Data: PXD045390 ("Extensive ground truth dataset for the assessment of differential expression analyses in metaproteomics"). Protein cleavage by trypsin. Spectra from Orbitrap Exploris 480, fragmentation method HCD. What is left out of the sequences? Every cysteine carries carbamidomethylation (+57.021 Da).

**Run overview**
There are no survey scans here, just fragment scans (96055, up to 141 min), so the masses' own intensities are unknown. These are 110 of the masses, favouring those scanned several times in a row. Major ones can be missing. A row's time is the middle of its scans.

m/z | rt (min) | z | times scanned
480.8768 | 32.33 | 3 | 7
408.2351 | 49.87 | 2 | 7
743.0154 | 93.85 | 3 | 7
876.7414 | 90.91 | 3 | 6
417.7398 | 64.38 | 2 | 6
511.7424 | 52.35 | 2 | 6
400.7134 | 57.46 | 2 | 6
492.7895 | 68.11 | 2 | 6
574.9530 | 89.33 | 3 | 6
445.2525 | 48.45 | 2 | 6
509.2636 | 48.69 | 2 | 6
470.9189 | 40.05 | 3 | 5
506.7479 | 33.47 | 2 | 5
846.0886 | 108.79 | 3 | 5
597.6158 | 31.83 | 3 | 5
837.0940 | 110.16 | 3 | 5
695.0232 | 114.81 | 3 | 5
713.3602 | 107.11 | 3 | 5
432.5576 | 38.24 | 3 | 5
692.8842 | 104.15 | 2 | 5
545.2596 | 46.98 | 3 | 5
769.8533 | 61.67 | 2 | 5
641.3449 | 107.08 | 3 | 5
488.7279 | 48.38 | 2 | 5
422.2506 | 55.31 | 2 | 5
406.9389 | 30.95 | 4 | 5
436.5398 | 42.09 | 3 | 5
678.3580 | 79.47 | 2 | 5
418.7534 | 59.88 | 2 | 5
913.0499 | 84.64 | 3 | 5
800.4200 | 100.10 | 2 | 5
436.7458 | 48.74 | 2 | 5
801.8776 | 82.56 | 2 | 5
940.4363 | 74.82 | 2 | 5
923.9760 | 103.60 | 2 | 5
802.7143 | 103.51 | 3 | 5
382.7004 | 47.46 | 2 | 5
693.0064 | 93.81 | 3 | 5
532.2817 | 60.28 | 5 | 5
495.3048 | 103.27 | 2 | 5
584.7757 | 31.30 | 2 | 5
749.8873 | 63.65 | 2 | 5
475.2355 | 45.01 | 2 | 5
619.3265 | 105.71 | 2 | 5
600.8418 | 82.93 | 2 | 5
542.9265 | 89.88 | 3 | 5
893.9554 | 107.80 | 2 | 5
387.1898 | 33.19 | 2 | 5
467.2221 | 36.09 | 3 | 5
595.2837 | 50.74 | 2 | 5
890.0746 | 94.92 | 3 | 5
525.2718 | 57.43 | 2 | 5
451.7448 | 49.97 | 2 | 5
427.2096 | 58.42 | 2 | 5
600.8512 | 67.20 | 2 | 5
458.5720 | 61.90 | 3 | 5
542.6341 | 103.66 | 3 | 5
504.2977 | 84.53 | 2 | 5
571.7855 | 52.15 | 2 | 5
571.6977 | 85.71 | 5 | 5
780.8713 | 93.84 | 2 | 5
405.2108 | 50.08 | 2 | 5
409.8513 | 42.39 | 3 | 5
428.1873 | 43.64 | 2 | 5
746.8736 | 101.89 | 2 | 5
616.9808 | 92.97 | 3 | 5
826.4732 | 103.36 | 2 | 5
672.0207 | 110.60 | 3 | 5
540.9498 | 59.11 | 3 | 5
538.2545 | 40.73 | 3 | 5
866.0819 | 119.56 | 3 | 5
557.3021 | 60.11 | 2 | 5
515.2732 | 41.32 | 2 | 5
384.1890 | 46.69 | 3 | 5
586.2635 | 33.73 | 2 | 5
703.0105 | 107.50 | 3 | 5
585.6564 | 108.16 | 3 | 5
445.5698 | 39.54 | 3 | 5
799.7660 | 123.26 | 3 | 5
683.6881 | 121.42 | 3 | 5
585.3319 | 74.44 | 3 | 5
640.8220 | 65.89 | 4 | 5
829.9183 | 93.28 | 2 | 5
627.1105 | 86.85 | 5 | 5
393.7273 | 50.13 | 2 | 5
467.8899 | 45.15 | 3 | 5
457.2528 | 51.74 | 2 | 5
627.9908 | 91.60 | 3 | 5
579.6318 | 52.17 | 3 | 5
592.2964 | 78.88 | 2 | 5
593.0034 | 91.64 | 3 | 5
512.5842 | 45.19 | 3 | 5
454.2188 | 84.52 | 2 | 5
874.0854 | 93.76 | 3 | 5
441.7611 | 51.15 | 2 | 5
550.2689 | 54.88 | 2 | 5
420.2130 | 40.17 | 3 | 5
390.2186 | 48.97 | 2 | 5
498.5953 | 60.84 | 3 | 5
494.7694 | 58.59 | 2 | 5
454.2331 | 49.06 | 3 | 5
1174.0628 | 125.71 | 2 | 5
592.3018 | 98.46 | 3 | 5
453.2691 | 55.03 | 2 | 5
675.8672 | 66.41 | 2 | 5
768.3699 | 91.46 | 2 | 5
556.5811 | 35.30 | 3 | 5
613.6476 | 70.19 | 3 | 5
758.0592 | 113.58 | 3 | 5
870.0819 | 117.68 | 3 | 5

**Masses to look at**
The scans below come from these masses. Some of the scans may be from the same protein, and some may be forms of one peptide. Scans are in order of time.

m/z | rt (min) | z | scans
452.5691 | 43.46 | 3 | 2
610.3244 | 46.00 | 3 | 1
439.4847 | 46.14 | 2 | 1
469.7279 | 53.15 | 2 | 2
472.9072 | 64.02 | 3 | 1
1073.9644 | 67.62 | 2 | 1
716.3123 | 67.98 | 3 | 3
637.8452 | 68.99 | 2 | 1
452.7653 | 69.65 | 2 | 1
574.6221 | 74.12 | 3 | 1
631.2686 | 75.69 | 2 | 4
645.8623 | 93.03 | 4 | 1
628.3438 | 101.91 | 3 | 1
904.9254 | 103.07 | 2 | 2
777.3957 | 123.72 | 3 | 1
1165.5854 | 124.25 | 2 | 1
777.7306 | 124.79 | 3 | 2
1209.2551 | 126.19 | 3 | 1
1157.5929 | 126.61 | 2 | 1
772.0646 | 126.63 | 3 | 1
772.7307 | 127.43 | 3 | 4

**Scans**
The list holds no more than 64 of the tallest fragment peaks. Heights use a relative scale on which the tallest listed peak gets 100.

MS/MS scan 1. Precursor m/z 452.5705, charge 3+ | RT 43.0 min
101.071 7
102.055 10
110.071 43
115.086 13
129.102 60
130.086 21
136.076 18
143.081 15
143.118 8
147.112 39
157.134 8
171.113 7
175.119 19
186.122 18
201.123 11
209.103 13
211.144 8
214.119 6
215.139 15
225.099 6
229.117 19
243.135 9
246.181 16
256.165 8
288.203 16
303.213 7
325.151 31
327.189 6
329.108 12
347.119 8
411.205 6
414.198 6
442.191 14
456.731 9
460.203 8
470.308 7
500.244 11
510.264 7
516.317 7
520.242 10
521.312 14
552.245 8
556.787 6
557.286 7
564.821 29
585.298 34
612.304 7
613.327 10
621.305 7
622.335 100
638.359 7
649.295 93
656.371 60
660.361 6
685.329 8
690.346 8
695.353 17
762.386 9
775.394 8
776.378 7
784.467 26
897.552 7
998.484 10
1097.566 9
Possible sequences:
* LELSHDDIEKR with an M+1 precursor (highly likely, 90%)
Assigned peaks:
101.071 7 ?
102.055 10 immonium E
110.071 43 immonium H
115.086 13 ?
129.102 60 ?
130.086 21 ?
136.076 18 ?
143.081 15 ?
143.118 8 ?
147.112 39 ?
157.134 8 ?
171.113 7 ?
175.119 19 y1
186.122 18 ?
201.123 11 ?
209.103 13 ?
211.144 8 ?
214.119 6 ?
215.139 15 a2
225.099 6 ?
229.117 19 ?
243.135 9 b2
246.181 16 ?
256.165 8 ?
288.203 16 ?
303.213 7 y2
325.151 31 ?
327.189 6 ?
329.108 12 ?
347.119 8 ?
411.205 6 ?
414.198 6 ?
442.191 14 ?
456.731 9 y7²⁺
460.203 8 ?
470.308 7 ?
500.244 11 y8²⁺
510.264 7 ?
516.317 7 ?
520.242 10 ?
521.312 14 ?
552.245 8 ?
556.787 6 y9²⁺
557.286 7 y9²⁺ 13C
564.821 29 ?
585.298 34 ?
612.304 7 y10-H2O²⁺
613.327 10 ?
621.305 7 y10²⁺
622.335 100 ?
638.359 7 ?
649.295 93 ?
656.371 60 ?
660.361 6 y5
685.329 8 ?
690.346 8 ?
695.353 17 ?
762.386 9 ?
775.394 8 y6
776.378 7 ?
784.467 26 ?
897.552 7 ?
998.484 10 ?
1097.566 9 ?

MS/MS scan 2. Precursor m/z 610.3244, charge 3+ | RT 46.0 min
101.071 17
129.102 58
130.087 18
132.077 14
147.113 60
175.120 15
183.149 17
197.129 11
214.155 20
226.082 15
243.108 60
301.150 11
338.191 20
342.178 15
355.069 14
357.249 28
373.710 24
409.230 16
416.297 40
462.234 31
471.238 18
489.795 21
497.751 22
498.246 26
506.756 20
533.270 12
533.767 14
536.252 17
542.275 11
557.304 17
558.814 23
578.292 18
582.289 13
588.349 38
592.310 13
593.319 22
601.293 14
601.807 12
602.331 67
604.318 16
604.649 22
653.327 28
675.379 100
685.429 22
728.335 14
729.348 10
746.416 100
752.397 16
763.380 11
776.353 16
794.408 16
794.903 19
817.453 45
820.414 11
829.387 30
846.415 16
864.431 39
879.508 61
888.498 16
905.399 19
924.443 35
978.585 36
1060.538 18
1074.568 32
Possible sequences:
* AAQAKAEAEAAATARAEAK (highly likely, 90%)
Assigned peaks:
101.071 17 immonium Q
129.102 58 y1-H2O
130.087 18 y1-NH3
132.077 14 ?
147.113 60 y1
175.120 15 ?
183.149 17 ?
197.129 11 ?
214.155 20 ?
226.082 15 ?
243.108 60 ?
301.150 11 ?
338.191 20 ?
342.178 15 b4
355.069 14 ?
357.249 28 ?
373.710 24 y7²⁺
409.230 16 y8²⁺
416.297 40 ?
462.234 31 b10-H2O²⁺
471.238 18 b10²⁺
489.795 21 ?
497.751 22 b11-H2O²⁺
498.246 26 b11-NH3²⁺
506.756 20 b11²⁺
533.270 12 b12-H2O²⁺
533.767 14 b12-NH3²⁺
536.252 17 ?
542.275 11 b12²⁺
557.304 17 y5-NH3
558.814 23 ?
578.292 18 ?
582.289 13 ?
588.349 38 ?
592.310 13 ?
593.319 22 ?
601.293 14 ?
601.807 12 ?
602.331 67 ?
604.318 16 parent-H2O³⁺
604.649 22 parent-NH3³⁺
653.327 28 b7-NH3
675.379 100 ?
685.429 22 ?
728.335 14 ?
729.348 10 ?
746.416 100 y7
752.397 16 ?
763.380 11 ?
776.353 16 ?
794.408 16 ?
794.903 19 ?
817.453 45 y8
820.414 11 ?
829.387 30 ?
846.415 16 ?
864.431 39 ?
879.508 61 ?
888.498 16 y9
905.399 19 ?
924.443 35 b10-NH3
978.585 36 ?
1060.538 18 ?
1074.568 32 ?

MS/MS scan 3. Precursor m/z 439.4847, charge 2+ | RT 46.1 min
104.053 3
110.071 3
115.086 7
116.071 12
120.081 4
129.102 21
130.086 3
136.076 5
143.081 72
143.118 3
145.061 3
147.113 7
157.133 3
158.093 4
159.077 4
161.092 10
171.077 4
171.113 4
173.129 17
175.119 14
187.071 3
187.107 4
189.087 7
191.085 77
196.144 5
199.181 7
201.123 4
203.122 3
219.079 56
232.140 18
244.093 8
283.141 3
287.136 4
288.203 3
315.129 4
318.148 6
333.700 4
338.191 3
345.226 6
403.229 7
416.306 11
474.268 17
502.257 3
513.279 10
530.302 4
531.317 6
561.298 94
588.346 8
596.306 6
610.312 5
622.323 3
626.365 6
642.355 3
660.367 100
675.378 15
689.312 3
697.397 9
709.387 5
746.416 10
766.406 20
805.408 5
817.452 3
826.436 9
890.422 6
Possible sequences: not identified
A peptide near this m/z would explain some peaks: SMVSAVER/2 at m/z 439.72, with y1 175.119, b2 219.079, b3 318.148, y3 403.229, y4 474.268, y5 561.298, y6 660.367

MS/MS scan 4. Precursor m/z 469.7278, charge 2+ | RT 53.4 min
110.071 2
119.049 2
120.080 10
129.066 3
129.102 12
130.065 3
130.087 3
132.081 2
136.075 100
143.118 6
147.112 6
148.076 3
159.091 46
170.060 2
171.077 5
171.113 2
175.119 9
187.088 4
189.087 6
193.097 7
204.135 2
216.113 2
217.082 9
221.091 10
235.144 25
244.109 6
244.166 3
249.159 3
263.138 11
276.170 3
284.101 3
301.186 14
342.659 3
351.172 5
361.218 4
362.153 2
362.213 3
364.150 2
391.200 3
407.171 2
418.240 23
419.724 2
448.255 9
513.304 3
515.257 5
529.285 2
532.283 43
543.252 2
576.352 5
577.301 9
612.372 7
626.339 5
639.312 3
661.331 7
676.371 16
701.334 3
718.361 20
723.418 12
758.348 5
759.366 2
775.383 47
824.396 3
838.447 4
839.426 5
Possible sequences:
* YGWNGSVR (almost certain, 99%)
Assigned peaks:
110.071 2 ?
119.049 2 ?
120.080 10 ?
129.066 3 ?
129.102 12 ?
130.065 3 ?
130.087 3 ?
132.081 2 ?
136.075 100 immonium Y
143.118 6 ?
147.112 6 ?
148.076 3 ?
159.091 46 immonium W
170.060 2 ?
171.077 5 ?
171.113 2 ?
175.119 9 y1
187.088 4 ?
189.087 6 ?
193.097 7 a2
204.135 2 ?
216.113 2 int GW-CO
217.082 9 ?
221.091 10 b2
235.144 25 ?
244.109 6 int GW
244.166 3 ?
249.159 3 ?
263.138 11 ?
276.170 3 ?
284.101 3 ?
301.186 14 ?
342.659 3 ?
351.172 5 y6-NH3²⁺
361.218 4 y3
362.153 2 ?
362.213 3 ?
364.150 2 ?
391.200 3 ?
407.171 2 b3
418.240 23 y4
419.724 2 ?
448.255 9 ?
513.304 3 ?
515.257 5 y5-NH3
529.285 2 ?
532.283 43 y5
543.252 2 ?
576.352 5 ?
577.301 9 ?
612.372 7 ?
626.339 5 ?
639.312 3 ?
661.331 7 ?
676.371 16 ?
701.334 3 y6-NH3
718.361 20 y6
723.418 12 ?
758.348 5 ?
759.366 2 ?
775.383 47 y7
824.396 3 ?
838.447 4 ?
839.426 5 ?
Likely co-fragmented peptide: VYVSVM[Oxidation]PK/2 at m/z 469.75, with y1 147.112, y2 244.166, b2 263.138, y3 391.200, y5 577.301, y6 676.371, y7 839.426

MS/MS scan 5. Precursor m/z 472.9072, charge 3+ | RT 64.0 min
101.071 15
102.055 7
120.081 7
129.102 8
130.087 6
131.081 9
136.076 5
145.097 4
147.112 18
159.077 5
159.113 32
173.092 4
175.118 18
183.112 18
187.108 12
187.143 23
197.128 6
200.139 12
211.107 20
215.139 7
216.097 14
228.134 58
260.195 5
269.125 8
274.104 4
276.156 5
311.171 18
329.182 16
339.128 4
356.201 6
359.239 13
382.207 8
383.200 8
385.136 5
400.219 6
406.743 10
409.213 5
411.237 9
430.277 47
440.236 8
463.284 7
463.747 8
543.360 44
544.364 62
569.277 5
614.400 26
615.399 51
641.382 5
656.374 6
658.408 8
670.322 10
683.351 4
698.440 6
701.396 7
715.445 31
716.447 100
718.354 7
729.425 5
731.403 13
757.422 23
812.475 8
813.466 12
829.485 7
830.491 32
Possible sequences: no peptide assigned
A peptide near this m/z would explain some peaks: LNTAIAAIR/2 at m/z 471.79, with y1 175.118, b2 228.134, b3 329.182, y3 359.239, b4 400.219, y4 430.277, y5 543.360, y6 614.400, y7 715.445, y8 829.485

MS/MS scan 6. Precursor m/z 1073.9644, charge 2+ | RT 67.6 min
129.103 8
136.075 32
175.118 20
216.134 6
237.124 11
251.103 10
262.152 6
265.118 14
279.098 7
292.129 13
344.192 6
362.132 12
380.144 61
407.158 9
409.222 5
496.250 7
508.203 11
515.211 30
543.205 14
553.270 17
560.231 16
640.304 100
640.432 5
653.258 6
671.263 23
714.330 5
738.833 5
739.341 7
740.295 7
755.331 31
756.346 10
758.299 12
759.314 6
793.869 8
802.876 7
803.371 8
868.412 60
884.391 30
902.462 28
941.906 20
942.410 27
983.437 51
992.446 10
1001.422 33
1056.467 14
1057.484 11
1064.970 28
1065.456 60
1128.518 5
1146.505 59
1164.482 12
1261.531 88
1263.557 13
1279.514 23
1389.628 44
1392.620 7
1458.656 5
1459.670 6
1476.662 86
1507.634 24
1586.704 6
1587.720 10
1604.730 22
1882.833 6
Possible sequences:
* YTDYQSKDYDLDSGSFSR (almost certain, 99%)
Assigned peaks:
129.103 8 ?
136.075 32 immonium Y
175.118 20 y1
216.134 6 int SK
237.124 11 a2
251.103 10 int DY-CO
262.152 6 y2
265.118 14 b2
279.098 7 int DY
292.129 13 int YQ
344.192 6 int QSK
362.132 12 b3-H2O
380.144 61 b3
407.158 9 int DYQ
409.222 5 y3
496.250 7 y4
508.203 11 int TDYQ
515.211 30 a4
543.205 14 b4
553.270 17 y5
560.231 16 ?
640.304 100 y6
640.432 5 ?
653.258 6 b5-H2O
671.263 23 b5
714.330 5 ?
738.833 5 y13²⁺
739.341 7 y13²⁺ 13C
740.295 7 b6-H2O
755.331 31 y7
756.346 10 ?
758.299 12 b6
759.314 6 ?
793.869 8 y14-H2O²⁺
802.876 7 ?
803.371 8 ?
868.412 60 y8
884.391 30 y15²⁺
902.462 28 ?
941.906 20 y16²⁺
942.410 27 y16²⁺ 13C
983.437 51 y9
992.446 10 y17²⁺
1001.422 33 b8
1056.467 14 ?
1057.484 11 ?
1064.970 28 parent-H2O²⁺
1065.456 60 parent-NH3²⁺
1128.518 5 ?
1146.505 59 y10
1164.482 12 b9
1261.531 88 y11
1263.557 13 ?
1279.514 23 b10
1389.628 44 y12
1392.620 7 ?
1458.656 5 y13-H2O
1459.670 6 y13-H2O 13C
1476.662 86 y13
1507.634 24 b12
1586.704 6 y14-H2O
1587.720 10 y14-H2O 13C
1604.730 22 y14
1882.833 6 y16

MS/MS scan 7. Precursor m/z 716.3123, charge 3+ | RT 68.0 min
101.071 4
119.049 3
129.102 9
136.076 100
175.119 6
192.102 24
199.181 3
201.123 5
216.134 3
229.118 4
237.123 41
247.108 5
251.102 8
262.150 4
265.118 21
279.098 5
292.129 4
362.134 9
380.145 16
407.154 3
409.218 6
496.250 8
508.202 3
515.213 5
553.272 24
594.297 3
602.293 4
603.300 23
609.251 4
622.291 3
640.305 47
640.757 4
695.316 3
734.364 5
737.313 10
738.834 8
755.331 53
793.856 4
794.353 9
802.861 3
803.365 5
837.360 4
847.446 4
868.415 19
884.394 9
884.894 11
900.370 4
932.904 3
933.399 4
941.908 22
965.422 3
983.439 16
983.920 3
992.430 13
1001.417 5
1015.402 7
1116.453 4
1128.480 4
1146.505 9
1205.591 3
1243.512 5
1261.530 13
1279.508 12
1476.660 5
Same neutral mass as scan 6, in a different charge state and at about the same time. The peaks in common include scan 6's y9, y10, y11, y13, y13²⁺, y15²⁺, y16²⁺ and y17²⁺.
Possible sequences:
* YTDYQSKDYDLDSGSFSR (almost certain, 99%)
Assigned peaks:
101.071 4 immonium Q
119.049 3 ?
129.102 9 ?
136.076 100 immonium Y
175.119 6 y1
192.102 24 ?
199.181 3 ?
201.123 5 int DL-CO
216.134 3 int SK
229.118 4 int DL
237.123 41 a2
247.108 5 b2-H2O
251.102 8 int DY-CO
262.150 4 y2
265.118 21 b2
279.098 5 int DY
292.129 4 int YQ
362.134 9 b3-H2O
380.145 16 b3
407.154 3 int DYQ
409.218 6 y3
496.250 8 y4
508.202 3 int TDYQ
515.213 5 ?
553.272 24 y5
594.297 3 ?
602.293 4 ?
603.300 23 ?
609.251 4 ?
622.291 3 y6-H2O
640.305 47 y6
640.757 4 ?
695.316 3 y12²⁺
734.364 5 ?
737.313 10 y7-H2O
738.834 8 y13²⁺
755.331 53 y7
793.856 4 y14-H2O²⁺
794.353 9 y14-NH3²⁺
802.861 3 y14²⁺
803.365 5 y14²⁺ 13C
837.360 4 ?
847.446 4 ?
868.415 19 y8
884.394 9 y15²⁺
884.894 11 y15²⁺ 13C
900.370 4 ?
932.904 3 y16-H2O²⁺
933.399 4 y16-NH3²⁺
941.908 22 y16²⁺
965.422 3 y9-H2O
983.439 16 y9
983.920 3 y17-NH3²⁺
992.430 13 y17²⁺
1001.417 5 b8
1015.402 7 ?
1116.453 4 ?
1128.480 4 ?
1146.505 9 y10
1205.591 3 ?
1243.512 5 y11-H2O
1261.530 13 y11
1279.508 12 b10
1476.660 5 y13

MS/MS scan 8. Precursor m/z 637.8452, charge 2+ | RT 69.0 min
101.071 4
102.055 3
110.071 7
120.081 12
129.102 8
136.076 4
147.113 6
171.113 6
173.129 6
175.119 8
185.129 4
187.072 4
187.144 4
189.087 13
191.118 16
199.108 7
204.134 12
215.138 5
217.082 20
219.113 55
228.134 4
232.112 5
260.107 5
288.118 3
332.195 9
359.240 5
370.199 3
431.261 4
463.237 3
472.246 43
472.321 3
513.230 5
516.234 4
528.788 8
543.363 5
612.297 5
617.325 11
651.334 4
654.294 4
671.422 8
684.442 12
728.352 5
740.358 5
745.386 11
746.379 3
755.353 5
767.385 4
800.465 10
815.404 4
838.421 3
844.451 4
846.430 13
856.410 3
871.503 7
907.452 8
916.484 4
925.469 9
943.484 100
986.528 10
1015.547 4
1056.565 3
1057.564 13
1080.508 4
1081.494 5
Possible sequences:
* FAIPTQGEVQGK (highly likely, 90%)
Assigned peaks:
101.071 4 immonium Q
102.055 3 immonium E
110.071 7 ?
120.081 12 immonium F
129.102 8 y1-H2O
136.076 4 ?
147.113 6 y1
171.113 6 int PT-CO
173.129 6 ?
175.119 8 ?
185.129 4 int AI
187.072 4 int GE
187.144 4 ?
189.087 13 ?
191.118 16 a2
199.108 7 int PT
204.134 12 y2
215.138 5 ?
217.082 20 ?
219.113 55 b2
228.134 4 int VQ
232.112 5 ?
260.107 5 ?
288.118 3 ?
332.195 9 b3
359.240 5 ?
370.199 3 ?
431.261 4 y4
463.237 3 y9-H2O²⁺
472.246 43 y9²⁺
472.321 3 ?
513.230 5 int PTQGE
516.234 4 ?
528.788 8 y10²⁺
543.363 5 ?
612.297 5 int PTQGEV
617.325 11 y6
651.334 4 ?
654.294 4 ?
671.422 8 ?
684.442 12 ?
728.352 5 y7-NH3
740.358 5 ?
745.386 11 y7
746.379 3 ?
755.353 5 ?
767.385 4 ?
800.465 10 ?
815.404 4 ?
838.421 3 ?
844.451 4 ?
846.430 13 y8
856.410 3 ?
871.503 7 ?
907.452 8 ?
916.484 4 ?
925.469 9 b9-H2O
943.484 100 b9
986.528 10 ?
1015.547 4 ?
1056.565 3 y10
1057.564 13 ?
1080.508 4 ?
1081.494 5 ?

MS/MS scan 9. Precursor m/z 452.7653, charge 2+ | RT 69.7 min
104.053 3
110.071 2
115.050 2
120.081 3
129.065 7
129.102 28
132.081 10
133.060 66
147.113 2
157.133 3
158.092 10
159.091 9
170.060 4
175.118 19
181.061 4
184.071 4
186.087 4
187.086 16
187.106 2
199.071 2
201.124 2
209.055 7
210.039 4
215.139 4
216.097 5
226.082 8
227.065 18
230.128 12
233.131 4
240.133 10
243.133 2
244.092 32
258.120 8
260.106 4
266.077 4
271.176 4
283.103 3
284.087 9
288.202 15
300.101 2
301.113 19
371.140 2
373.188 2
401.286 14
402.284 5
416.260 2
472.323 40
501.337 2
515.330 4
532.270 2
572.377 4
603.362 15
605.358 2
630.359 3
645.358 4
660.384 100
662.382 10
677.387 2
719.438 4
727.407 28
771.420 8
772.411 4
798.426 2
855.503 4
Possible sequences:
* NAFAVAALK (about even, 60%)
* ISMTALIR (less likely, 15%)
More than one sequence is compatible with the scan.
Assigned peaks (top candidate):
104.053 3 ?
110.071 2 ?
115.050 2 ?
120.081 3 immonium F
129.065 7 ?
129.102 28 y1-H2O
132.081 10 ?
133.060 66 ?
147.113 2 y1
157.133 3 ?
158.092 10 a2
159.091 9 ?
170.060 4 ?
175.118 19 ?
181.061 4 ?
184.071 4 ?
186.087 4 b2
187.086 16 ?
187.106 2 ?
199.071 2 ?
201.124 2 ?
209.055 7 ?
210.039 4 ?
215.139 4 ?
216.097 5 ?
226.082 8 ?
227.065 18 ?
230.128 12 ?
233.131 4 ?
240.133 10 ?
243.133 2 ?
244.092 32 ?
258.120 8 ?
260.106 4 ?
266.077 4 ?
271.176 4 ?
283.103 3 ?
284.087 9 ?
288.202 15 ?
300.101 2 ?
301.113 19 ?
371.140 2 ?
373.188 2 ?
401.286 14 ?
402.284 5 ?
416.260 2 ?
472.323 40 ?
501.337 2 y5
515.330 4 ?
532.270 2 ?
572.377 4 y6
603.362 15 ?
605.358 2 ?
630.359 3 ?
645.358 4 ?
660.384 100 ?
662.382 10 ?
677.387 2 ?
719.438 4 y7
727.407 28 ?
771.420 8 ?
772.411 4 ?
798.426 2 ?
855.503 4 ?

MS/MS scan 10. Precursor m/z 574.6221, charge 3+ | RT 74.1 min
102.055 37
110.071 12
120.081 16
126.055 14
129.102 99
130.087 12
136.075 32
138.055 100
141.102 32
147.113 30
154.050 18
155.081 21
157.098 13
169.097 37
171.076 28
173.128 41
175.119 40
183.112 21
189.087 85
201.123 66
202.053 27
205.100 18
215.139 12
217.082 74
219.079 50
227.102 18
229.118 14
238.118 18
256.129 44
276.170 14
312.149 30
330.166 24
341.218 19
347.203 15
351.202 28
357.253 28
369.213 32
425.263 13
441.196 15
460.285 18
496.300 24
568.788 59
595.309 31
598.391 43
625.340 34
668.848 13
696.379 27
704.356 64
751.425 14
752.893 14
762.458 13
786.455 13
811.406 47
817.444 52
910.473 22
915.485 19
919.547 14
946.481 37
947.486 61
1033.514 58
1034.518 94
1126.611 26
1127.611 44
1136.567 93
Possible sequences:
* SEPASLPEVDAEALHR with an M+1 precursor (almost certain, 99%)
Assigned peaks:
102.055 37 immonium E
110.071 12 immonium H
120.081 16 ?
126.055 14 ?
129.102 99 ?
130.087 12 ?
136.075 32 ?
138.055 100 ?
141.102 32 ?
147.113 30 ?
154.050 18 ?
155.081 21 ?
157.098 13 ?
169.097 37 ?
171.076 28 ?
173.128 41 ?
175.119 40 y1
183.112 21 ?
189.087 85 a2
201.123 66 ?
202.053 27 ?
205.100 18 ?
215.139 12 ?
217.082 74 b2
219.079 50 ?
227.102 18 ?
229.118 14 ?
238.118 18 int PAS-H2O
256.129 44 int PAS
276.170 14 ?
312.149 30 ?
330.166 24 ?
341.218 19 ?
347.203 15 ?
351.202 28 ?
357.253 28 ?
369.213 32 int PASL
425.263 13 y3
441.196 15 int PEVD
460.285 18 ?
496.300 24 y4
568.788 59 y10²⁺
595.309 31 int PASLPE
598.391 43 ?
625.340 34 y5
668.848 13 y12²⁺
696.379 27 y6
704.356 64 y13²⁺
751.425 14 ?
752.893 14 y14²⁺
762.458 13 ?
786.455 13 ?
811.406 47 y7
817.444 52 ?
910.473 22 y8
915.485 19 ?
919.547 14 ?
946.481 37 ?
947.486 61 ?
1033.514 58 ?
1034.518 94 ?
1126.611 26 ?
1127.611 44 ?
1136.567 93 y10

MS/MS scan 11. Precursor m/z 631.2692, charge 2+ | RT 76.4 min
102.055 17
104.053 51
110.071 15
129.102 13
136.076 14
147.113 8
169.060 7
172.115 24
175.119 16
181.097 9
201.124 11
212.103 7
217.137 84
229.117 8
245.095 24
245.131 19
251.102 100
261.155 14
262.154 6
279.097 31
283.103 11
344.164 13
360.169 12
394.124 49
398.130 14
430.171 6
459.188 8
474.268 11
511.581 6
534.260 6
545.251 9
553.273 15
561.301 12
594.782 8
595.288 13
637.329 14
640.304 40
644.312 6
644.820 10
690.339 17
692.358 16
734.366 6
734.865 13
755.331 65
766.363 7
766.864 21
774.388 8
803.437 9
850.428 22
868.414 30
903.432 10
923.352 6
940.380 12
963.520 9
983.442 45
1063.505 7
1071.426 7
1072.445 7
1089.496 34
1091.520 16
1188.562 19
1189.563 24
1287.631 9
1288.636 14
Compared with scan 6, the neutral mass is about 885.39 Da lighter. Shared peaks include scan 6's y1, y2, y5, y6, y7, y8 and y9. Shifted by that mass: that scan's b9 to 279.097 (b2 here), b10 to 394.124 (b3 here).
Possible sequences:
* DYDLDSGSFSR (almost certain, 99%)
Assigned peaks:
102.055 17 ?
104.053 51 ?
110.071 15 ?
129.102 13 ?
136.076 14 immonium Y
147.113 8 ?
169.060 7 ?
172.115 24 ?
175.119 16 y1
181.097 9 ?
201.124 11 ?
212.103 7 ?
217.137 84 ?
229.117 8 ?
245.095 24 ?
245.131 19 ?
251.102 100 a2
261.155 14 ?
262.154 6 y2
279.097 31 b2
283.103 11 ?
344.164 13 ?
360.169 12 ?
394.124 49 b3
398.130 14 ?
430.171 6 ?
459.188 8 ?
474.268 11 ?
511.581 6 ?
534.260 6 ?
545.251 9 ?
553.273 15 y5
561.301 12 ?
594.782 8 ?
595.288 13 ?
637.329 14 ?
640.304 40 y6
644.312 6 ?
644.820 10 ?
690.339 17 ?
692.358 16 ?
734.366 6 ?
734.865 13 ?
755.331 65 y7
766.363 7 ?
766.864 21 ?
774.388 8 ?
803.437 9 ?
850.428 22 ?
868.414 30 y8
903.432 10 ?
923.352 6 ?
940.380 12 ?
963.520 9 ?
983.442 45 y9
1063.505 7 ?
1071.426 7 ?
1072.445 7 ?
1089.496 34 ?
1091.520 16 ?
1188.562 19 ?
1189.563 24 ?
1287.631 9 ?
1288.636 14 ?
Likely co-fragmented peptide: MLDPM[Oxidation]VVGEEHYEVAR/3 at m/z 630.96, with b2 245.131, y4 474.268, y5 637.329, y6 774.388, y7 903.432, y9 1089.496, y10 1188.562, y11 1287.631

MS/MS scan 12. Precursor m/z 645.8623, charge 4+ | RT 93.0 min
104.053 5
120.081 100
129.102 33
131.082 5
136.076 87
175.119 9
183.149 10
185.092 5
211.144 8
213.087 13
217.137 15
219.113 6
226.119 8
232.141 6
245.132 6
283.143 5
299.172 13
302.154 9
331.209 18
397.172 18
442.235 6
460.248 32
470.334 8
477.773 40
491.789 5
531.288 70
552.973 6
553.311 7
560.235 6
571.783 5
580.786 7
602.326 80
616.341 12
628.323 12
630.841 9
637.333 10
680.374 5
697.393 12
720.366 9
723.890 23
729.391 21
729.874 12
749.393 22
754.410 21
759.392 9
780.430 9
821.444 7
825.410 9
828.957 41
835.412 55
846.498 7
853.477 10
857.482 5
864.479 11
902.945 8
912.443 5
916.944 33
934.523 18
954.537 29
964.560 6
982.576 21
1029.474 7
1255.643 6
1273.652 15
Possible sequences:
* IGQIVDAGVAPLSVGGDHSISHPILK (highly likely, 90%)
Assigned peaks:
104.053 5 ?
120.081 100 ?
129.102 33 y1-H2O
131.082 5 ?
136.076 87 ?
175.119 9 ?
183.149 10 ?
185.092 5 ?
211.144 8 ?
213.087 13 ?
217.137 15 ?
219.113 6 ?
226.119 8 ?
232.141 6 ?
245.132 6 ?
283.143 5 ?
299.172 13 b3
302.154 9 ?
331.209 18 ?
397.172 18 ?
442.235 6 ?
460.248 32 ?
470.334 8 y4
477.773 40 ?
491.789 5 ?
531.288 70 ?
552.973 6 y16³⁺
553.311 7 y16³⁺ 13C
560.235 6 ?
571.783 5 ?
580.786 7 ?
602.326 80 y11²⁺
616.341 12 ?
628.323 12 ?
630.841 9 y12²⁺
637.333 10 ?
680.374 5 y13²⁺
697.393 12 b7
720.366 9 ?
723.890 23 y14²⁺
729.391 21 ?
729.874 12 ?
749.393 22 ?
754.410 21 b8
759.392 9 ?
780.430 9 y15²⁺
821.444 7 ?
825.410 9 ?
828.957 41 y16²⁺
835.412 55 ?
846.498 7 ?
853.477 10 b9
857.482 5 ?
864.479 11 y17²⁺
902.945 8 ?
912.443 5 ?
916.944 33 ?
934.523 18 ?
954.537 29 ?
964.560 6 ?
982.576 21 ?
1029.474 7 ?
1255.643 6 ?
1273.652 15 ?
Likely co-fragmented peptide: IADHSTSLPHTIPSPDYFAAEVGR/4 at m/z 646.07, with y1 175.119, y2 232.141, y3 331.209, y4 460.248, y5 531.288, y7 749.393, b8 825.410, b12 1273.652

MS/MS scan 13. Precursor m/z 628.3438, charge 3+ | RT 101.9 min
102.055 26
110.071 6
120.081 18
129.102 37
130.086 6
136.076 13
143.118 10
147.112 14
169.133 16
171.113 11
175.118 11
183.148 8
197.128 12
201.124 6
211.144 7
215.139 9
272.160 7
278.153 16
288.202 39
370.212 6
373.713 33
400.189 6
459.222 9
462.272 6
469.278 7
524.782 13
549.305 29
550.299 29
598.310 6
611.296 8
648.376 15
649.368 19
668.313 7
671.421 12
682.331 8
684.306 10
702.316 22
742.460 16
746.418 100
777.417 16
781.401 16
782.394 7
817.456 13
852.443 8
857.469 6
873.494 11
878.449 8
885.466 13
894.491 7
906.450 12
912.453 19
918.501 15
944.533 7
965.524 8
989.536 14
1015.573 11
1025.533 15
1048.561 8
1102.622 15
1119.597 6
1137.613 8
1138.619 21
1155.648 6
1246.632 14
Possible sequences:
* IGPYNHVLATAPVFDLR (almost certain, 99%)
Assigned peaks:
102.055 26 ?
110.071 6 immonium H
120.081 18 immonium F
129.102 37 ?
130.086 6 ?
136.076 13 immonium Y
143.118 10 a2
147.112 14 ?
169.133 16 int PV-CO
171.113 11 b2
175.118 11 y1
183.148 8 ?
197.128 12 int PV
201.124 6 ?
211.144 7 ?
215.139 9 ?
272.160 7 ?
278.153 16 ?
288.202 39 y2
370.212 6 ?
373.713 33 y6²⁺
400.189 6 ?
459.222 9 int PVFD
462.272 6 ?
469.278 7 ?
524.782 13 b10-H2O²⁺
549.305 29 ?
550.299 29 y4
598.310 6 ?
611.296 8 int PYNHV
648.376 15 ?
649.368 19 y5
668.313 7 ?
671.421 12 ?
682.331 8 b6
684.306 10 ?
702.316 22 ?
742.460 16 ?
746.418 100 y6
777.417 16 ?
781.401 16 b7
782.394 7 ?
817.456 13 y7
852.443 8 ?
857.469 6 ?
873.494 11 ?
878.449 8 ?
885.466 13 y16²⁺
894.491 7 b8
906.450 12 ?
912.453 19 ?
918.501 15 y8
944.533 7 ?
965.524 8 b9
989.536 14 y9
1015.573 11 ?
1025.533 15 ?
1048.561 8 b10-H2O
1102.622 15 y10
1119.597 6 b11-H2O
1137.613 8 b11
1138.619 21 ?
1155.648 6 ?
1246.632 14 ?
Likely co-fragmented peptide: GLYHGSSPLLLKPGSVEEVSAIMK/4 at m/z 628.84, with y1 147.112, y2 278.153, y4 462.272, y5 549.305, y6 648.376, b7 702.316, y7 777.417, b9 912.453, b11 1138.619, y12 1246.632

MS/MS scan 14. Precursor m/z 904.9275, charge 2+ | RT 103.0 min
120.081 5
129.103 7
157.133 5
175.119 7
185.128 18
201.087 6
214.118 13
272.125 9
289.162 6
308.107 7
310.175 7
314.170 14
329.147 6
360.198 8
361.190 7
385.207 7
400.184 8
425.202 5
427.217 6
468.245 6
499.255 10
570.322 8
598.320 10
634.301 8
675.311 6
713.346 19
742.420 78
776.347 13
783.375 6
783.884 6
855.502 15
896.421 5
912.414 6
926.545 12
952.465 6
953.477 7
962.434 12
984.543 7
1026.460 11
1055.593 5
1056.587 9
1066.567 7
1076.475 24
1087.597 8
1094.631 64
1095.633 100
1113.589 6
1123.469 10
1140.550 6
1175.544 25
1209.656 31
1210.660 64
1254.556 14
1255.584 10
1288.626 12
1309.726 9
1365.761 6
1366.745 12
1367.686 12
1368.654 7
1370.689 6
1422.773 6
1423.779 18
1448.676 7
Possible sequences:
* VNFCIVNWTNEEGAR (almost certain, 99%)
Assigned peaks:
120.081 5 immonium F
129.103 7 ?
157.133 5 ?
175.119 7 y1
185.128 18 ?
201.087 6 ?
214.118 13 b2
272.125 9 ?
289.162 6 ?
308.107 7 ?
310.175 7 ?
314.170 14 ?
329.147 6 ?
360.198 8 ?
361.190 7 b3
385.207 7 ?
400.184 8 ?
425.202 5 ?
427.217 6 ?
468.245 6 ?
499.255 10 ?
570.322 8 ?
598.320 10 ?
634.301 8 b5
675.311 6 y6
713.346 19 ?
742.420 78 ?
776.347 13 y7
783.375 6 ?
783.884 6 ?
855.502 15 ?
896.421 5 parent-NH3²⁺
912.414 6 ?
926.545 12 ?
952.465 6 ?
953.477 7 ?
962.434 12 y8
984.543 7 ?
1026.460 11 ?
1055.593 5 ?
1056.587 9 ?
1066.567 7 ?
1076.475 24 y9
1087.597 8 ?
1094.631 64 ?
1095.633 100 ?
1113.589 6 ?
1123.469 10 ?
1140.550 6 ?
1175.544 25 y10
1209.656 31 ?
1210.660 64 ?
1254.556 14 ?
1255.584 10 ?
1288.626 12 y11
1309.726 9 ?
1365.761 6 ?
1366.745 12 ?
1367.686 12 ?
1368.654 7 ?
1370.689 6 ?
1422.773 6 ?
1423.779 18 ?
1448.676 7 y12
Likely co-fragmented peptide: LAEAGGVDPAAIPTALAGGR/2 at m/z 903.99, with b2 185.128, y3 289.162, b3 314.170, y4 360.198, b4 385.207, b7 598.320, b8 713.346, y8 742.420, y9 855.502, y10 926.545, y12 1094.631, y13 1209.656, y16 1422.773

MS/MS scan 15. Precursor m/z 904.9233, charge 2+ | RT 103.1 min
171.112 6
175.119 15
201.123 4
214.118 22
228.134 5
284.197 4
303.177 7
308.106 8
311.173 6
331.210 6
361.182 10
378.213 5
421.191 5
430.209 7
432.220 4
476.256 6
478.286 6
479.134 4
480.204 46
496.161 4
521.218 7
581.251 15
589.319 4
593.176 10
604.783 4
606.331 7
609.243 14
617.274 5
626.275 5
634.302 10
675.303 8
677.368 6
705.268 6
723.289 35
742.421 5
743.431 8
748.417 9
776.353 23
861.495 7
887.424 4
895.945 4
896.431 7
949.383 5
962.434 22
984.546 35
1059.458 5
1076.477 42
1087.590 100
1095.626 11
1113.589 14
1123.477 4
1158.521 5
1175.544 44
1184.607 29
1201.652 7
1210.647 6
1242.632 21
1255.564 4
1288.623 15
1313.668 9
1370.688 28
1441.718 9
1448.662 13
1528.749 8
Same precursor as scan 14 and at about the same time. Shared peaks include scan 14's y1, y6, y7, y8, y9, y10, y11 and y12.
Possible sequences:
* VNFCIVNWTNEEGAR (almost certain, 99%)
Assigned peaks:
171.112 6 ?
175.119 15 y1
201.123 4 ?
214.118 22 b2
228.134 5 ?
284.197 4 ?
303.177 7 y3
308.106 8 ?
311.173 6 ?
331.210 6 ?
361.182 10 ?
378.213 5 ?
421.191 5 int FCI
430.209 7 ?
432.220 4 y4
476.256 6 ?
478.286 6 ?
479.134 4 ?
480.204 46 ?
496.161 4 ?
521.218 7 b4
581.251 15 ?
589.319 4 ?
593.176 10 ?
604.783 4 ?
606.331 7 ?
609.243 14 ?
617.274 5 b5-NH3
626.275 5 ?
634.302 10 b5
675.303 8 y6
677.368 6 ?
705.268 6 ?
723.289 35 ?
742.421 5 ?
743.431 8 ?
748.417 9 ?
776.353 23 y7
861.495 7 ?
887.424 4 ?
895.945 4 ?
896.431 7 ?
949.383 5 ?
962.434 22 y8
984.546 35 ?
1059.458 5 y9-NH3
1076.477 42 y9
1087.590 100 ?
1095.626 11 ?
1113.589 14 ?
1123.477 4 ?
1158.521 5 y10-NH3
1175.544 44 y10
1184.607 29 ?
1201.652 7 ?
1210.647 6 ?
1242.632 21 ?
1255.564 4 ?
1288.623 15 y11
1313.668 9 ?
1370.688 28 ?
1441.718 9 ?
1448.662 13 y12
1528.749 8 ?

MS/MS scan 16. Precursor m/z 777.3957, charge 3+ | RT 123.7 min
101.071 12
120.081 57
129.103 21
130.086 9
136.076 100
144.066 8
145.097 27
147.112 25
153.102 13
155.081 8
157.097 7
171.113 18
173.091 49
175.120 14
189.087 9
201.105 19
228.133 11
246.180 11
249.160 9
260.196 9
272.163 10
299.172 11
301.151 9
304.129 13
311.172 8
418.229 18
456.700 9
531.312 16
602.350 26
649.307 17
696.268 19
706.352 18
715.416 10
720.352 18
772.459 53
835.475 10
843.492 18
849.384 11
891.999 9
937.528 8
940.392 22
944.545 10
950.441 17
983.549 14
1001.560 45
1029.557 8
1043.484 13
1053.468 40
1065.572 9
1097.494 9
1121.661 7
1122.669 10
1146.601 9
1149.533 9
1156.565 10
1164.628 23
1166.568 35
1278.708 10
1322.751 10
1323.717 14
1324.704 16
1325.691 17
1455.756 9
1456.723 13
Possible sequences:
* VGYDM[Oxidation]NPFLLYGTAGLAIGDVK (about even, 50%)
* VGYDM[Oxidation]NPFLLYGTAGLALGDVK (about even, 50%)
The I/L forms fit the peaks equally well.
Assigned peaks (top candidate):
101.071 12 ?
120.081 57 immonium F
129.103 21 a2
130.086 9 y1-NH3
136.076 100 immonium Y
144.066 8 ?
145.097 27 int TA-CO
147.112 25 y1
153.102 13 ?
155.081 8 int TA-H2O
157.097 7 b2
171.113 18 int GL
173.091 49 int TA
175.120 14 ?
189.087 9 ?
201.105 19 y4-NH3²⁺
228.133 11 ?
246.180 11 y2
249.160 9 ?
260.196 9 ?
272.163 10 ?
299.172 11 ?
301.151 9 ?
304.129 13 ?
311.172 8 ?
418.229 18 y4
456.700 9 ?
531.312 16 y5
602.350 26 y6
649.307 17 ?
696.268 19 b6
706.352 18 ?
715.416 10 ?
720.352 18 ?
772.459 53 y8
835.475 10 ?
843.492 18 y9
849.384 11 ?
891.999 9 ?
937.528 8 ?
940.392 22 b8
944.545 10 y10
950.441 17 ?
983.549 14 y11-H2O
1001.560 45 y11
1029.557 8 ?
1043.484 13 ?
1053.468 40 b9
1065.572 9 ?
1097.494 9 ?
1121.661 7 ?
1122.669 10 ?
1146.601 9 y12-H2O
1149.533 9 b10-NH3
1156.565 10 ?
1164.628 23 y12
1166.568 35 b10
1278.708 10 ?
1322.751 10 ?
1323.717 14 ?
1324.704 16 ?
1325.691 17 ?
1455.756 9 ?
1456.723 13 ?

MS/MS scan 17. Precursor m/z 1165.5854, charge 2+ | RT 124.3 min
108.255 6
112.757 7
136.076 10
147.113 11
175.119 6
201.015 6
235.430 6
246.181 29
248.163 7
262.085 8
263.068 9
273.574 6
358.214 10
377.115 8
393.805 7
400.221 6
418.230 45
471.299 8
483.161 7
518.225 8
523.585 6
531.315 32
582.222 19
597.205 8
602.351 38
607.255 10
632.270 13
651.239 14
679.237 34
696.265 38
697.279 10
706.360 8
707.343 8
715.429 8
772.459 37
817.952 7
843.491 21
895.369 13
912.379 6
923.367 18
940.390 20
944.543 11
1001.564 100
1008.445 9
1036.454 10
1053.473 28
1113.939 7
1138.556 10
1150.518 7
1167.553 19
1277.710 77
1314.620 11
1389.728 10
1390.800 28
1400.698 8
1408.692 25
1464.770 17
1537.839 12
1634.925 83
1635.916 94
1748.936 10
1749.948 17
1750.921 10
Possible sequences:
* VGYDM[Oxidation]NPFLLYGTAGLAIGDVK (about even, 50%)
* VGYDM[Oxidation]NPFLLYGTAGLALGDVK (about even, 50%)
The I/L forms fit the peaks equally well.
Assigned peaks (top candidate):
108.255 6 ?
112.757 7 ?
136.076 10 immonium Y
147.113 11 y1
175.119 6 ?
201.015 6 ?
235.430 6 ?
246.181 29 y2
248.163 7 ?
262.085 8 int M[Oxidation]N
263.068 9 int DM[Oxidation]
273.574 6 ?
358.214 10 int PFL
377.115 8 int DM[Oxidation]N
393.805 7 ?
400.221 6 y4-H2O
418.230 45 y4
471.299 8 int PFLL
483.161 7 ?
518.225 8 b5-CH4SO
523.585 6 ?
531.315 32 y5
582.222 19 b5
597.205 8 ?
602.351 38 y6
607.255 10 ?
632.270 13 b6-CH4SO
651.239 14 ?
679.237 34 b6-NH3
696.265 38 b6
697.279 10 ?
706.360 8 ?
707.343 8 ?
715.429 8 y7
772.459 37 y8
817.952 7 y16²⁺
843.491 21 y9
895.369 13 ?
912.379 6 ?
923.367 18 b8-NH3
940.390 20 b8
944.543 11 y10
1001.564 100 y11
1008.445 9 ?
1036.454 10 b9-NH3
1053.473 28 b9
1113.939 7 ?
1138.556 10 ?
1150.518 7 ?
1167.553 19 ?
1277.710 77 y13
1314.620 11 ?
1389.728 10 ?
1390.800 28 y14
1400.698 8 ?
1408.692 25 ?
1464.770 17 ?
1537.839 12 ?
1634.925 83 y16
1635.916 94 y16 13C
1748.936 10 y17
1749.948 17 y17 13C
1750.921 10 ?

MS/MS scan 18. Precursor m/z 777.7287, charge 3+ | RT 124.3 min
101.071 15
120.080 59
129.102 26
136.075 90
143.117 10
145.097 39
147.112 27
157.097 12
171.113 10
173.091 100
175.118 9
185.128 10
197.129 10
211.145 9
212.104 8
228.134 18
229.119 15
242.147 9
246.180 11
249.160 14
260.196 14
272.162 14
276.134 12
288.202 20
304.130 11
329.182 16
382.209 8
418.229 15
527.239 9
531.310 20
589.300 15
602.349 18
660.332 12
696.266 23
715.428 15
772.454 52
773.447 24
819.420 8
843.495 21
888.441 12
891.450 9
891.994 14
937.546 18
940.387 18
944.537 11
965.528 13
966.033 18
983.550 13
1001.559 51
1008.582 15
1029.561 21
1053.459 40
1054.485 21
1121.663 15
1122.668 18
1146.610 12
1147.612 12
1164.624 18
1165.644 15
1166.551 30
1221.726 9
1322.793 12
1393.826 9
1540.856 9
Possible sequences:
* VGYDM[Oxidation]NPFLLYGTAGLAIGDVK with an M+1 precursor (about even, 50%)
* VGYDM[Oxidation]NPFLLYGTAGLALGDVK with an M+1 precursor (about even, 50%)
The I/L forms fit the peaks equally well.
Assigned peaks (top candidate):
101.071 15 ?
120.080 59 immonium F
129.102 26 a2
136.075 90 immonium Y
143.117 10 int GL-CO
145.097 39 int TA-CO
147.112 27 y1
157.097 12 b2
171.113 10 int GL
173.091 100 int TA
175.118 9 ?
185.128 10 int LA
197.129 10 ?
211.145 9 ?
212.104 8 int NP
228.134 18 ?
229.119 15 ?
242.147 9 int AGL
246.180 11 y2
249.160 14 ?
260.196 14 ?
272.162 14 ?
276.134 12 ?
288.202 20 ?
304.130 11 ?
329.182 16 ?
382.209 8 ?
418.229 15 y4
527.239 9 ?
531.310 20 y5
589.300 15 ?
602.349 18 y6
660.332 12 ?
696.266 23 b6
715.428 15 y7
772.454 52 y8
773.447 24 ?
819.420 8 ?
843.495 21 y9
888.441 12 ?
891.450 9 ?
891.994 14 ?
937.546 18 ?
940.387 18 b8
944.537 11 y10
965.528 13 ?
966.033 18 ?
983.550 13 y11-H2O
1001.559 51 y11
1008.582 15 ?
1029.561 21 ?
1053.459 40 b9
1054.485 21 ?
1121.663 15 ?
1122.668 18 ?
1146.610 12 y12-H2O
1147.612 12 y12-H2O 13C
1164.624 18 y12
1165.644 15 ?
1166.551 30 b10
1221.726 9 ?
1322.793 12 ?
1393.826 9 ?
1540.856 9 ?

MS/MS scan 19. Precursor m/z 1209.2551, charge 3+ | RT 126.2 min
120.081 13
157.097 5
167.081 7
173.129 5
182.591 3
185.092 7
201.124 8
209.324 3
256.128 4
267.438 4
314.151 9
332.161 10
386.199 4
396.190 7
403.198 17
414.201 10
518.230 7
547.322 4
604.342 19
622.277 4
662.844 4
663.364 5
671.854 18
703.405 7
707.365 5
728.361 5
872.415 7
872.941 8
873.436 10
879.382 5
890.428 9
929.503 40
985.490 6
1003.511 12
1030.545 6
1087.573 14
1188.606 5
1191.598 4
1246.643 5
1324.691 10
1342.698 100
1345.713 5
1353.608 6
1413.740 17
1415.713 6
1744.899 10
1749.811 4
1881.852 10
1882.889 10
Possible sequences:
* SIVGDGPTYLSFDVDSLDPSFAPGTGTPEVGGLTTR (more likely than not, 65%)
* SIVGDGPTYISFDVDSLDPSFAPGTGTPEVGGLTTR (less likely, 25%)
The I/L forms fit the peaks equally well.
Assigned peaks (top candidate):
120.081 13 immonium F
157.097 5 int VG
167.081 7 int PS-H2O
173.129 5 a2
182.591 3 ?
185.092 7 int PS
201.124 8 b2
209.324 3 ?
256.128 4 int GPT
267.438 4 ?
314.151 9 int PSF-H2O
332.161 10 int PSF
386.199 4 ?
396.190 7 ?
403.198 17 int PSFA
414.201 10 int PGTGT
518.230 7 ?
547.322 4 y5
604.342 19 y6
622.277 4 ?
662.844 4 y14-H2O²⁺
663.364 5 ?
671.854 18 y14²⁺
703.405 7 y7
707.365 5 y15²⁺
728.361 5 ?
872.415 7 b9-H2O
872.941 8 y18²⁺
873.436 10 y18²⁺ 13C
879.382 5 ?
890.428 9 b9
929.503 40 y9
985.490 6 b10-H2O
1003.511 12 b10
1030.545 6 y10
1087.573 14 y11
1188.606 5 y12
1191.598 4 ?
1246.643 5 ?
1324.691 10 y14-H2O
1342.698 100 y14
1345.713 5 ?
1353.608 6 ?
1413.740 17 y15
1415.713 6 ?
1744.899 10 y18
1749.811 4 ?
1881.852 10 b18
1882.889 10 ?

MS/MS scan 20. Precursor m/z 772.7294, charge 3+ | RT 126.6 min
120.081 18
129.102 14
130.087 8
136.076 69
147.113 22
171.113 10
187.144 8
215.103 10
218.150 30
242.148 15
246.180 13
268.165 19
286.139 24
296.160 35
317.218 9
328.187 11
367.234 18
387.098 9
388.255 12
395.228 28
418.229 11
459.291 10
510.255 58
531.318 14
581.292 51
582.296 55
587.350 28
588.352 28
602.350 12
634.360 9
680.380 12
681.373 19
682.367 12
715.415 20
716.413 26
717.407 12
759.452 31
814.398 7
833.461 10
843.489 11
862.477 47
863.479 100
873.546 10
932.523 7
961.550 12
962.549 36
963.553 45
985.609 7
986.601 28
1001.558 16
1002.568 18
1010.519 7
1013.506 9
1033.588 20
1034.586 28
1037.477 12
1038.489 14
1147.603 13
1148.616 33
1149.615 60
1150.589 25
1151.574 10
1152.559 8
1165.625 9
Possible sequences:
* VGYDMNPFLLYGTAGLAIGDVK with an M+2 precursor (about even, 45%)
* VGYDMNPFLLYGTAGLALGDVK with an M+2 precursor (about even, 45%)
The I/L forms fit the peaks equally well.
Assigned peaks (top candidate):
120.081 18 immonium F
129.102 14 a2
130.087 8 y1-NH3
136.076 69 immonium Y
147.113 22 y1
171.113 10 ?
187.144 8 ?
215.103 10 ?
218.150 30 ?
242.148 15 ?
246.180 13 y2
268.165 19 ?
286.139 24 ?
296.160 35 ?
317.218 9 ?
328.187 11 ?
367.234 18 ?
387.098 9 ?
388.255 12 ?
395.228 28 ?
418.229 11 y4
459.291 10 ?
510.255 58 ?
531.318 14 y5
581.292 51 ?
582.296 55 ?
587.350 28 ?
588.352 28 ?
602.350 12 y6
634.360 9 ?
680.380 12 ?
681.373 19 ?
682.367 12 ?
715.415 20 ?
716.413 26 ?
717.407 12 ?
759.452 31 ?
814.398 7 ?
833.461 10 ?
843.489 11 y9
862.477 47 ?
863.479 100 ?
873.546 10 ?
932.523 7 ?
961.550 12 ?
962.549 36 ?
963.553 45 ?
985.609 7 ?
986.601 28 ?
1001.558 16 y11
1002.568 18 y11 13C
1010.519 7 ?
1013.506 9 ?
1033.588 20 ?
1034.586 28 ?
1037.477 12 b9
1038.489 14 b9 13C
1147.603 13 y12-NH3
1148.616 33 y12-NH3 13C
1149.615 60 y12-NH3 13C2
1150.589 25 ?
1151.574 10 ?
1152.559 8 ?
1165.625 9 ?

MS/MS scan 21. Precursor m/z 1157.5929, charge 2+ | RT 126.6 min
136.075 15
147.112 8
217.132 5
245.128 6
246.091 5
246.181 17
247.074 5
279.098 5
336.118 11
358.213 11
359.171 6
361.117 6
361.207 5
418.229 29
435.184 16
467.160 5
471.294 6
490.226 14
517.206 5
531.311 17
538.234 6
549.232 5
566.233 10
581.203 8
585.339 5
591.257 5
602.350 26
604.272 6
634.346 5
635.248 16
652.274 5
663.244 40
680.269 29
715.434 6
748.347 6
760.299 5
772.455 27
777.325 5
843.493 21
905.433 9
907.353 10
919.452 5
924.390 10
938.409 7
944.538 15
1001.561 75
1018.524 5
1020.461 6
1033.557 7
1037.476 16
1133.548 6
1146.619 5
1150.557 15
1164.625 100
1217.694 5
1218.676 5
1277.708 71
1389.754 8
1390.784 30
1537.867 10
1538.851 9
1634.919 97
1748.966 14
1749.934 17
Possible sequences:
* VGYDMNPFLLYGTAGLAIGDVK (about even, 50%)
* VGYDMNPFLLYGTAGLALGDVK (about even, 50%)
The I/L forms fit the peaks equally well.
Assigned peaks (top candidate):
136.075 15 immonium Y
147.112 8 y1
217.132 5 int PF-CO
245.128 6 int PF
246.091 5 int MN
246.181 17 y2
247.074 5 int DM
279.098 5 int YD
336.118 11 int GYD
358.213 11 int PFL
359.171 6 int NPF
361.117 6 int DMN
361.207 5 y3
418.229 29 y4
435.184 16 b4
467.160 5 int GYDM
471.294 6 int PFLL
490.226 14 ?
517.206 5 ?
531.311 17 y5
538.234 6 a5
549.232 5 ?
566.233 10 b5
581.203 8 ?
585.339 5 ?
591.257 5 ?
602.350 26 y6
604.272 6 ?
634.346 5 ?
635.248 16 ?
652.274 5 a6
663.244 40 b6-NH3
680.269 29 b6
715.434 6 y7
748.347 6 ?
760.299 5 b7-NH3
772.455 27 y8
777.325 5 b7
843.493 21 y9
905.433 9 ?
907.353 10 ?
919.452 5 ?
924.390 10 b8
938.409 7 ?
944.538 15 y10
1001.561 75 y11
1018.524 5 ?
1020.461 6 ?
1033.557 7 ?
1037.476 16 b9
1133.548 6 ?
1146.619 5 y12-H2O
1150.557 15 b10
1164.625 100 y12
1217.694 5 ?
1218.676 5 ?
1277.708 71 y13
1389.754 8 ?
1390.784 30 y14
1537.867 10 y15
1538.851 9 ?
1634.919 97 y16
1748.966 14 y17
1749.934 17 ?

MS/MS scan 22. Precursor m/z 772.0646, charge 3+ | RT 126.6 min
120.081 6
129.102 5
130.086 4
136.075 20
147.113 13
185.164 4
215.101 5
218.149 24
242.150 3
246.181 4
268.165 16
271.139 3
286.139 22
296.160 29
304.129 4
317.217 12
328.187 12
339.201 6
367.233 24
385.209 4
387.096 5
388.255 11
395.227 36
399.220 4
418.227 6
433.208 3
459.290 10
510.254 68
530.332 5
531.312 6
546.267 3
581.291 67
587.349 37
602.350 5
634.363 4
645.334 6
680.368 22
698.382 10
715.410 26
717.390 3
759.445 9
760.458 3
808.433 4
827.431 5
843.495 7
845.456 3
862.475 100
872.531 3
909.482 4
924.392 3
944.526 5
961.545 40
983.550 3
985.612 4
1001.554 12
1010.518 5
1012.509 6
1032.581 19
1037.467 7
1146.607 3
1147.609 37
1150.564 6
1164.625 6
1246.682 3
Possible sequences:
* VGYDMNPFLLYGTAGLAIGDVK (about even, 50%)
* VGYDMNPFLLYGTAGLALGDVK (about even, 50%)
The I/L forms fit the peaks equally well.
Assigned peaks (top candidate):
120.081 6 immonium F
129.102 5 a2
130.086 4 y1-NH3
136.075 20 immonium Y
147.113 13 y1
185.164 4 ?
215.101 5 ?
218.149 24 ?
242.150 3 ?
246.181 4 y2
268.165 16 ?
271.139 3 ?
286.139 22 ?
296.160 29 ?
304.129 4 ?
317.217 12 ?
328.187 12 ?
339.201 6 ?
367.233 24 ?
385.209 4 ?
387.096 5 ?
388.255 11 ?
395.227 36 ?
399.220 4 ?
418.227 6 y4
433.208 3 ?
459.290 10 ?
510.254 68 ?
530.332 5 ?
531.312 6 y5
546.267 3 ?
581.291 67 ?
587.349 37 ?
602.350 5 y6
634.363 4 ?
645.334 6 ?
680.368 22 ?
698.382 10 ?
715.410 26 ?
717.390 3 ?
759.445 9 ?
760.458 3 ?
808.433 4 ?
827.431 5 ?
843.495 7 y9
845.456 3 ?
862.475 100 ?
872.531 3 ?
909.482 4 ?
924.392 3 b8
944.526 5 ?
961.545 40 ?
983.550 3 y11-H2O
985.612 4 ?
1001.554 12 y11
1010.518 5 ?
1012.509 6 ?
1032.581 19 ?
1037.467 7 b9
1146.607 3 y12-H2O
1147.609 37 y12-NH3
1150.564 6 b10
1164.625 6 y12
1246.682 3 ?

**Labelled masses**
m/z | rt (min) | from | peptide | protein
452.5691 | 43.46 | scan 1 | LELSHDDIEKR with an M+1 precursor | agmaT
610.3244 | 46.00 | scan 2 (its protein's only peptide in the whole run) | AAQAKAEAEAAATARAEAK | Uncharacterized protein (A0A2K3DS99) (rests on one peptide)
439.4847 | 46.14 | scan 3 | unknown | -
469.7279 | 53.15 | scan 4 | YGWNGSVR | ropB
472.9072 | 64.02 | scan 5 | unknown | -
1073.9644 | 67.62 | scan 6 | YTDYQSKDYDLDSGSFSR | ropB
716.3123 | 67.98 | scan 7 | YTDYQSKDYDLDSGSFSR | ropB
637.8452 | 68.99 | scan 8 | FAIPTQGEVQGK | Uncharacterized protein (A0A7M3DWF6)
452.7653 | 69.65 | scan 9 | NAFAVAALK (uncertain) | Uncharacterized protein (A0A7M3DWF6), if the peptide is right
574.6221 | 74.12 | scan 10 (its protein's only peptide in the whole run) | SEPASLPEVDAEALHR with an M+1 precursor | Amidohydrolase (Q1M4U8) (rests on one peptide)
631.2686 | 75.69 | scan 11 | DYDLDSGSFSR | ropB
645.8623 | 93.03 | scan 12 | IGQIVDAGVAPLSVGGDHSISHPILK | agmaT
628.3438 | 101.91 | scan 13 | IGPYNHVLATAPVFDLR | agmaT
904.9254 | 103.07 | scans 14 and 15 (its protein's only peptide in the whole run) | VNFCIVNWTNEEGAR | Amidohydrolase (Q1M4U8) (rests on one peptide)
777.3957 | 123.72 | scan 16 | VGYDM[Oxidation]NPFLLYGTAGLAIGDVK (I or L uncertain) | ropB
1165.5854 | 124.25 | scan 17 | VGYDM[Oxidation]NPFLLYGTAGLAIGDVK (I or L uncertain) | ropB
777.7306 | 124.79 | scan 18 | VGYDM[Oxidation]NPFLLYGTAGLAIGDVK with an M+1 precursor (I or L uncertain) | ropB
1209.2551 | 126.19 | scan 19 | SIVGDGPTYLSFDVDSLDPSFAPGTGTPEVGGLTTR (I or L uncertain) | agmaT
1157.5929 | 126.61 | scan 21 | VGYDMNPFLLYGTAGLAIGDVK (I or L uncertain) | ropB
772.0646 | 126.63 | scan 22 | VGYDMNPFLLYGTAGLAIGDVK (I or L uncertain) | ropB
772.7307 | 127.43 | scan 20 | VGYDMNPFLLYGTAGLAIGDVK with an M+2 precursor (I or L uncertain) | ropB

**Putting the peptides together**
- Scans 1, 12, 13 and 19: 4 peptides of Agmatinase (agmaT, Q1M7E0, Rhizobium johnstonii). These scans cover residues 102-118, 133-169 and 260-295 of its 351 residues.
- Scans 4, 6, 7, 11, 16, 17, 18, 20, 21 and 22: 4 peptides of 22 kDa outer membrane protein (ropB, Q52866, Rhizobium leguminosarum). These scans cover residues 111-118, 121-142 and 179-196 of its 211 residues.
- Scans 10, 14 and 15: 2 peptides of Amidohydrolase (pRL120159, Q1M4U8, Rhizobium johnstonii). These scans cover residues 6-21 and 130-144 of its 428 residues.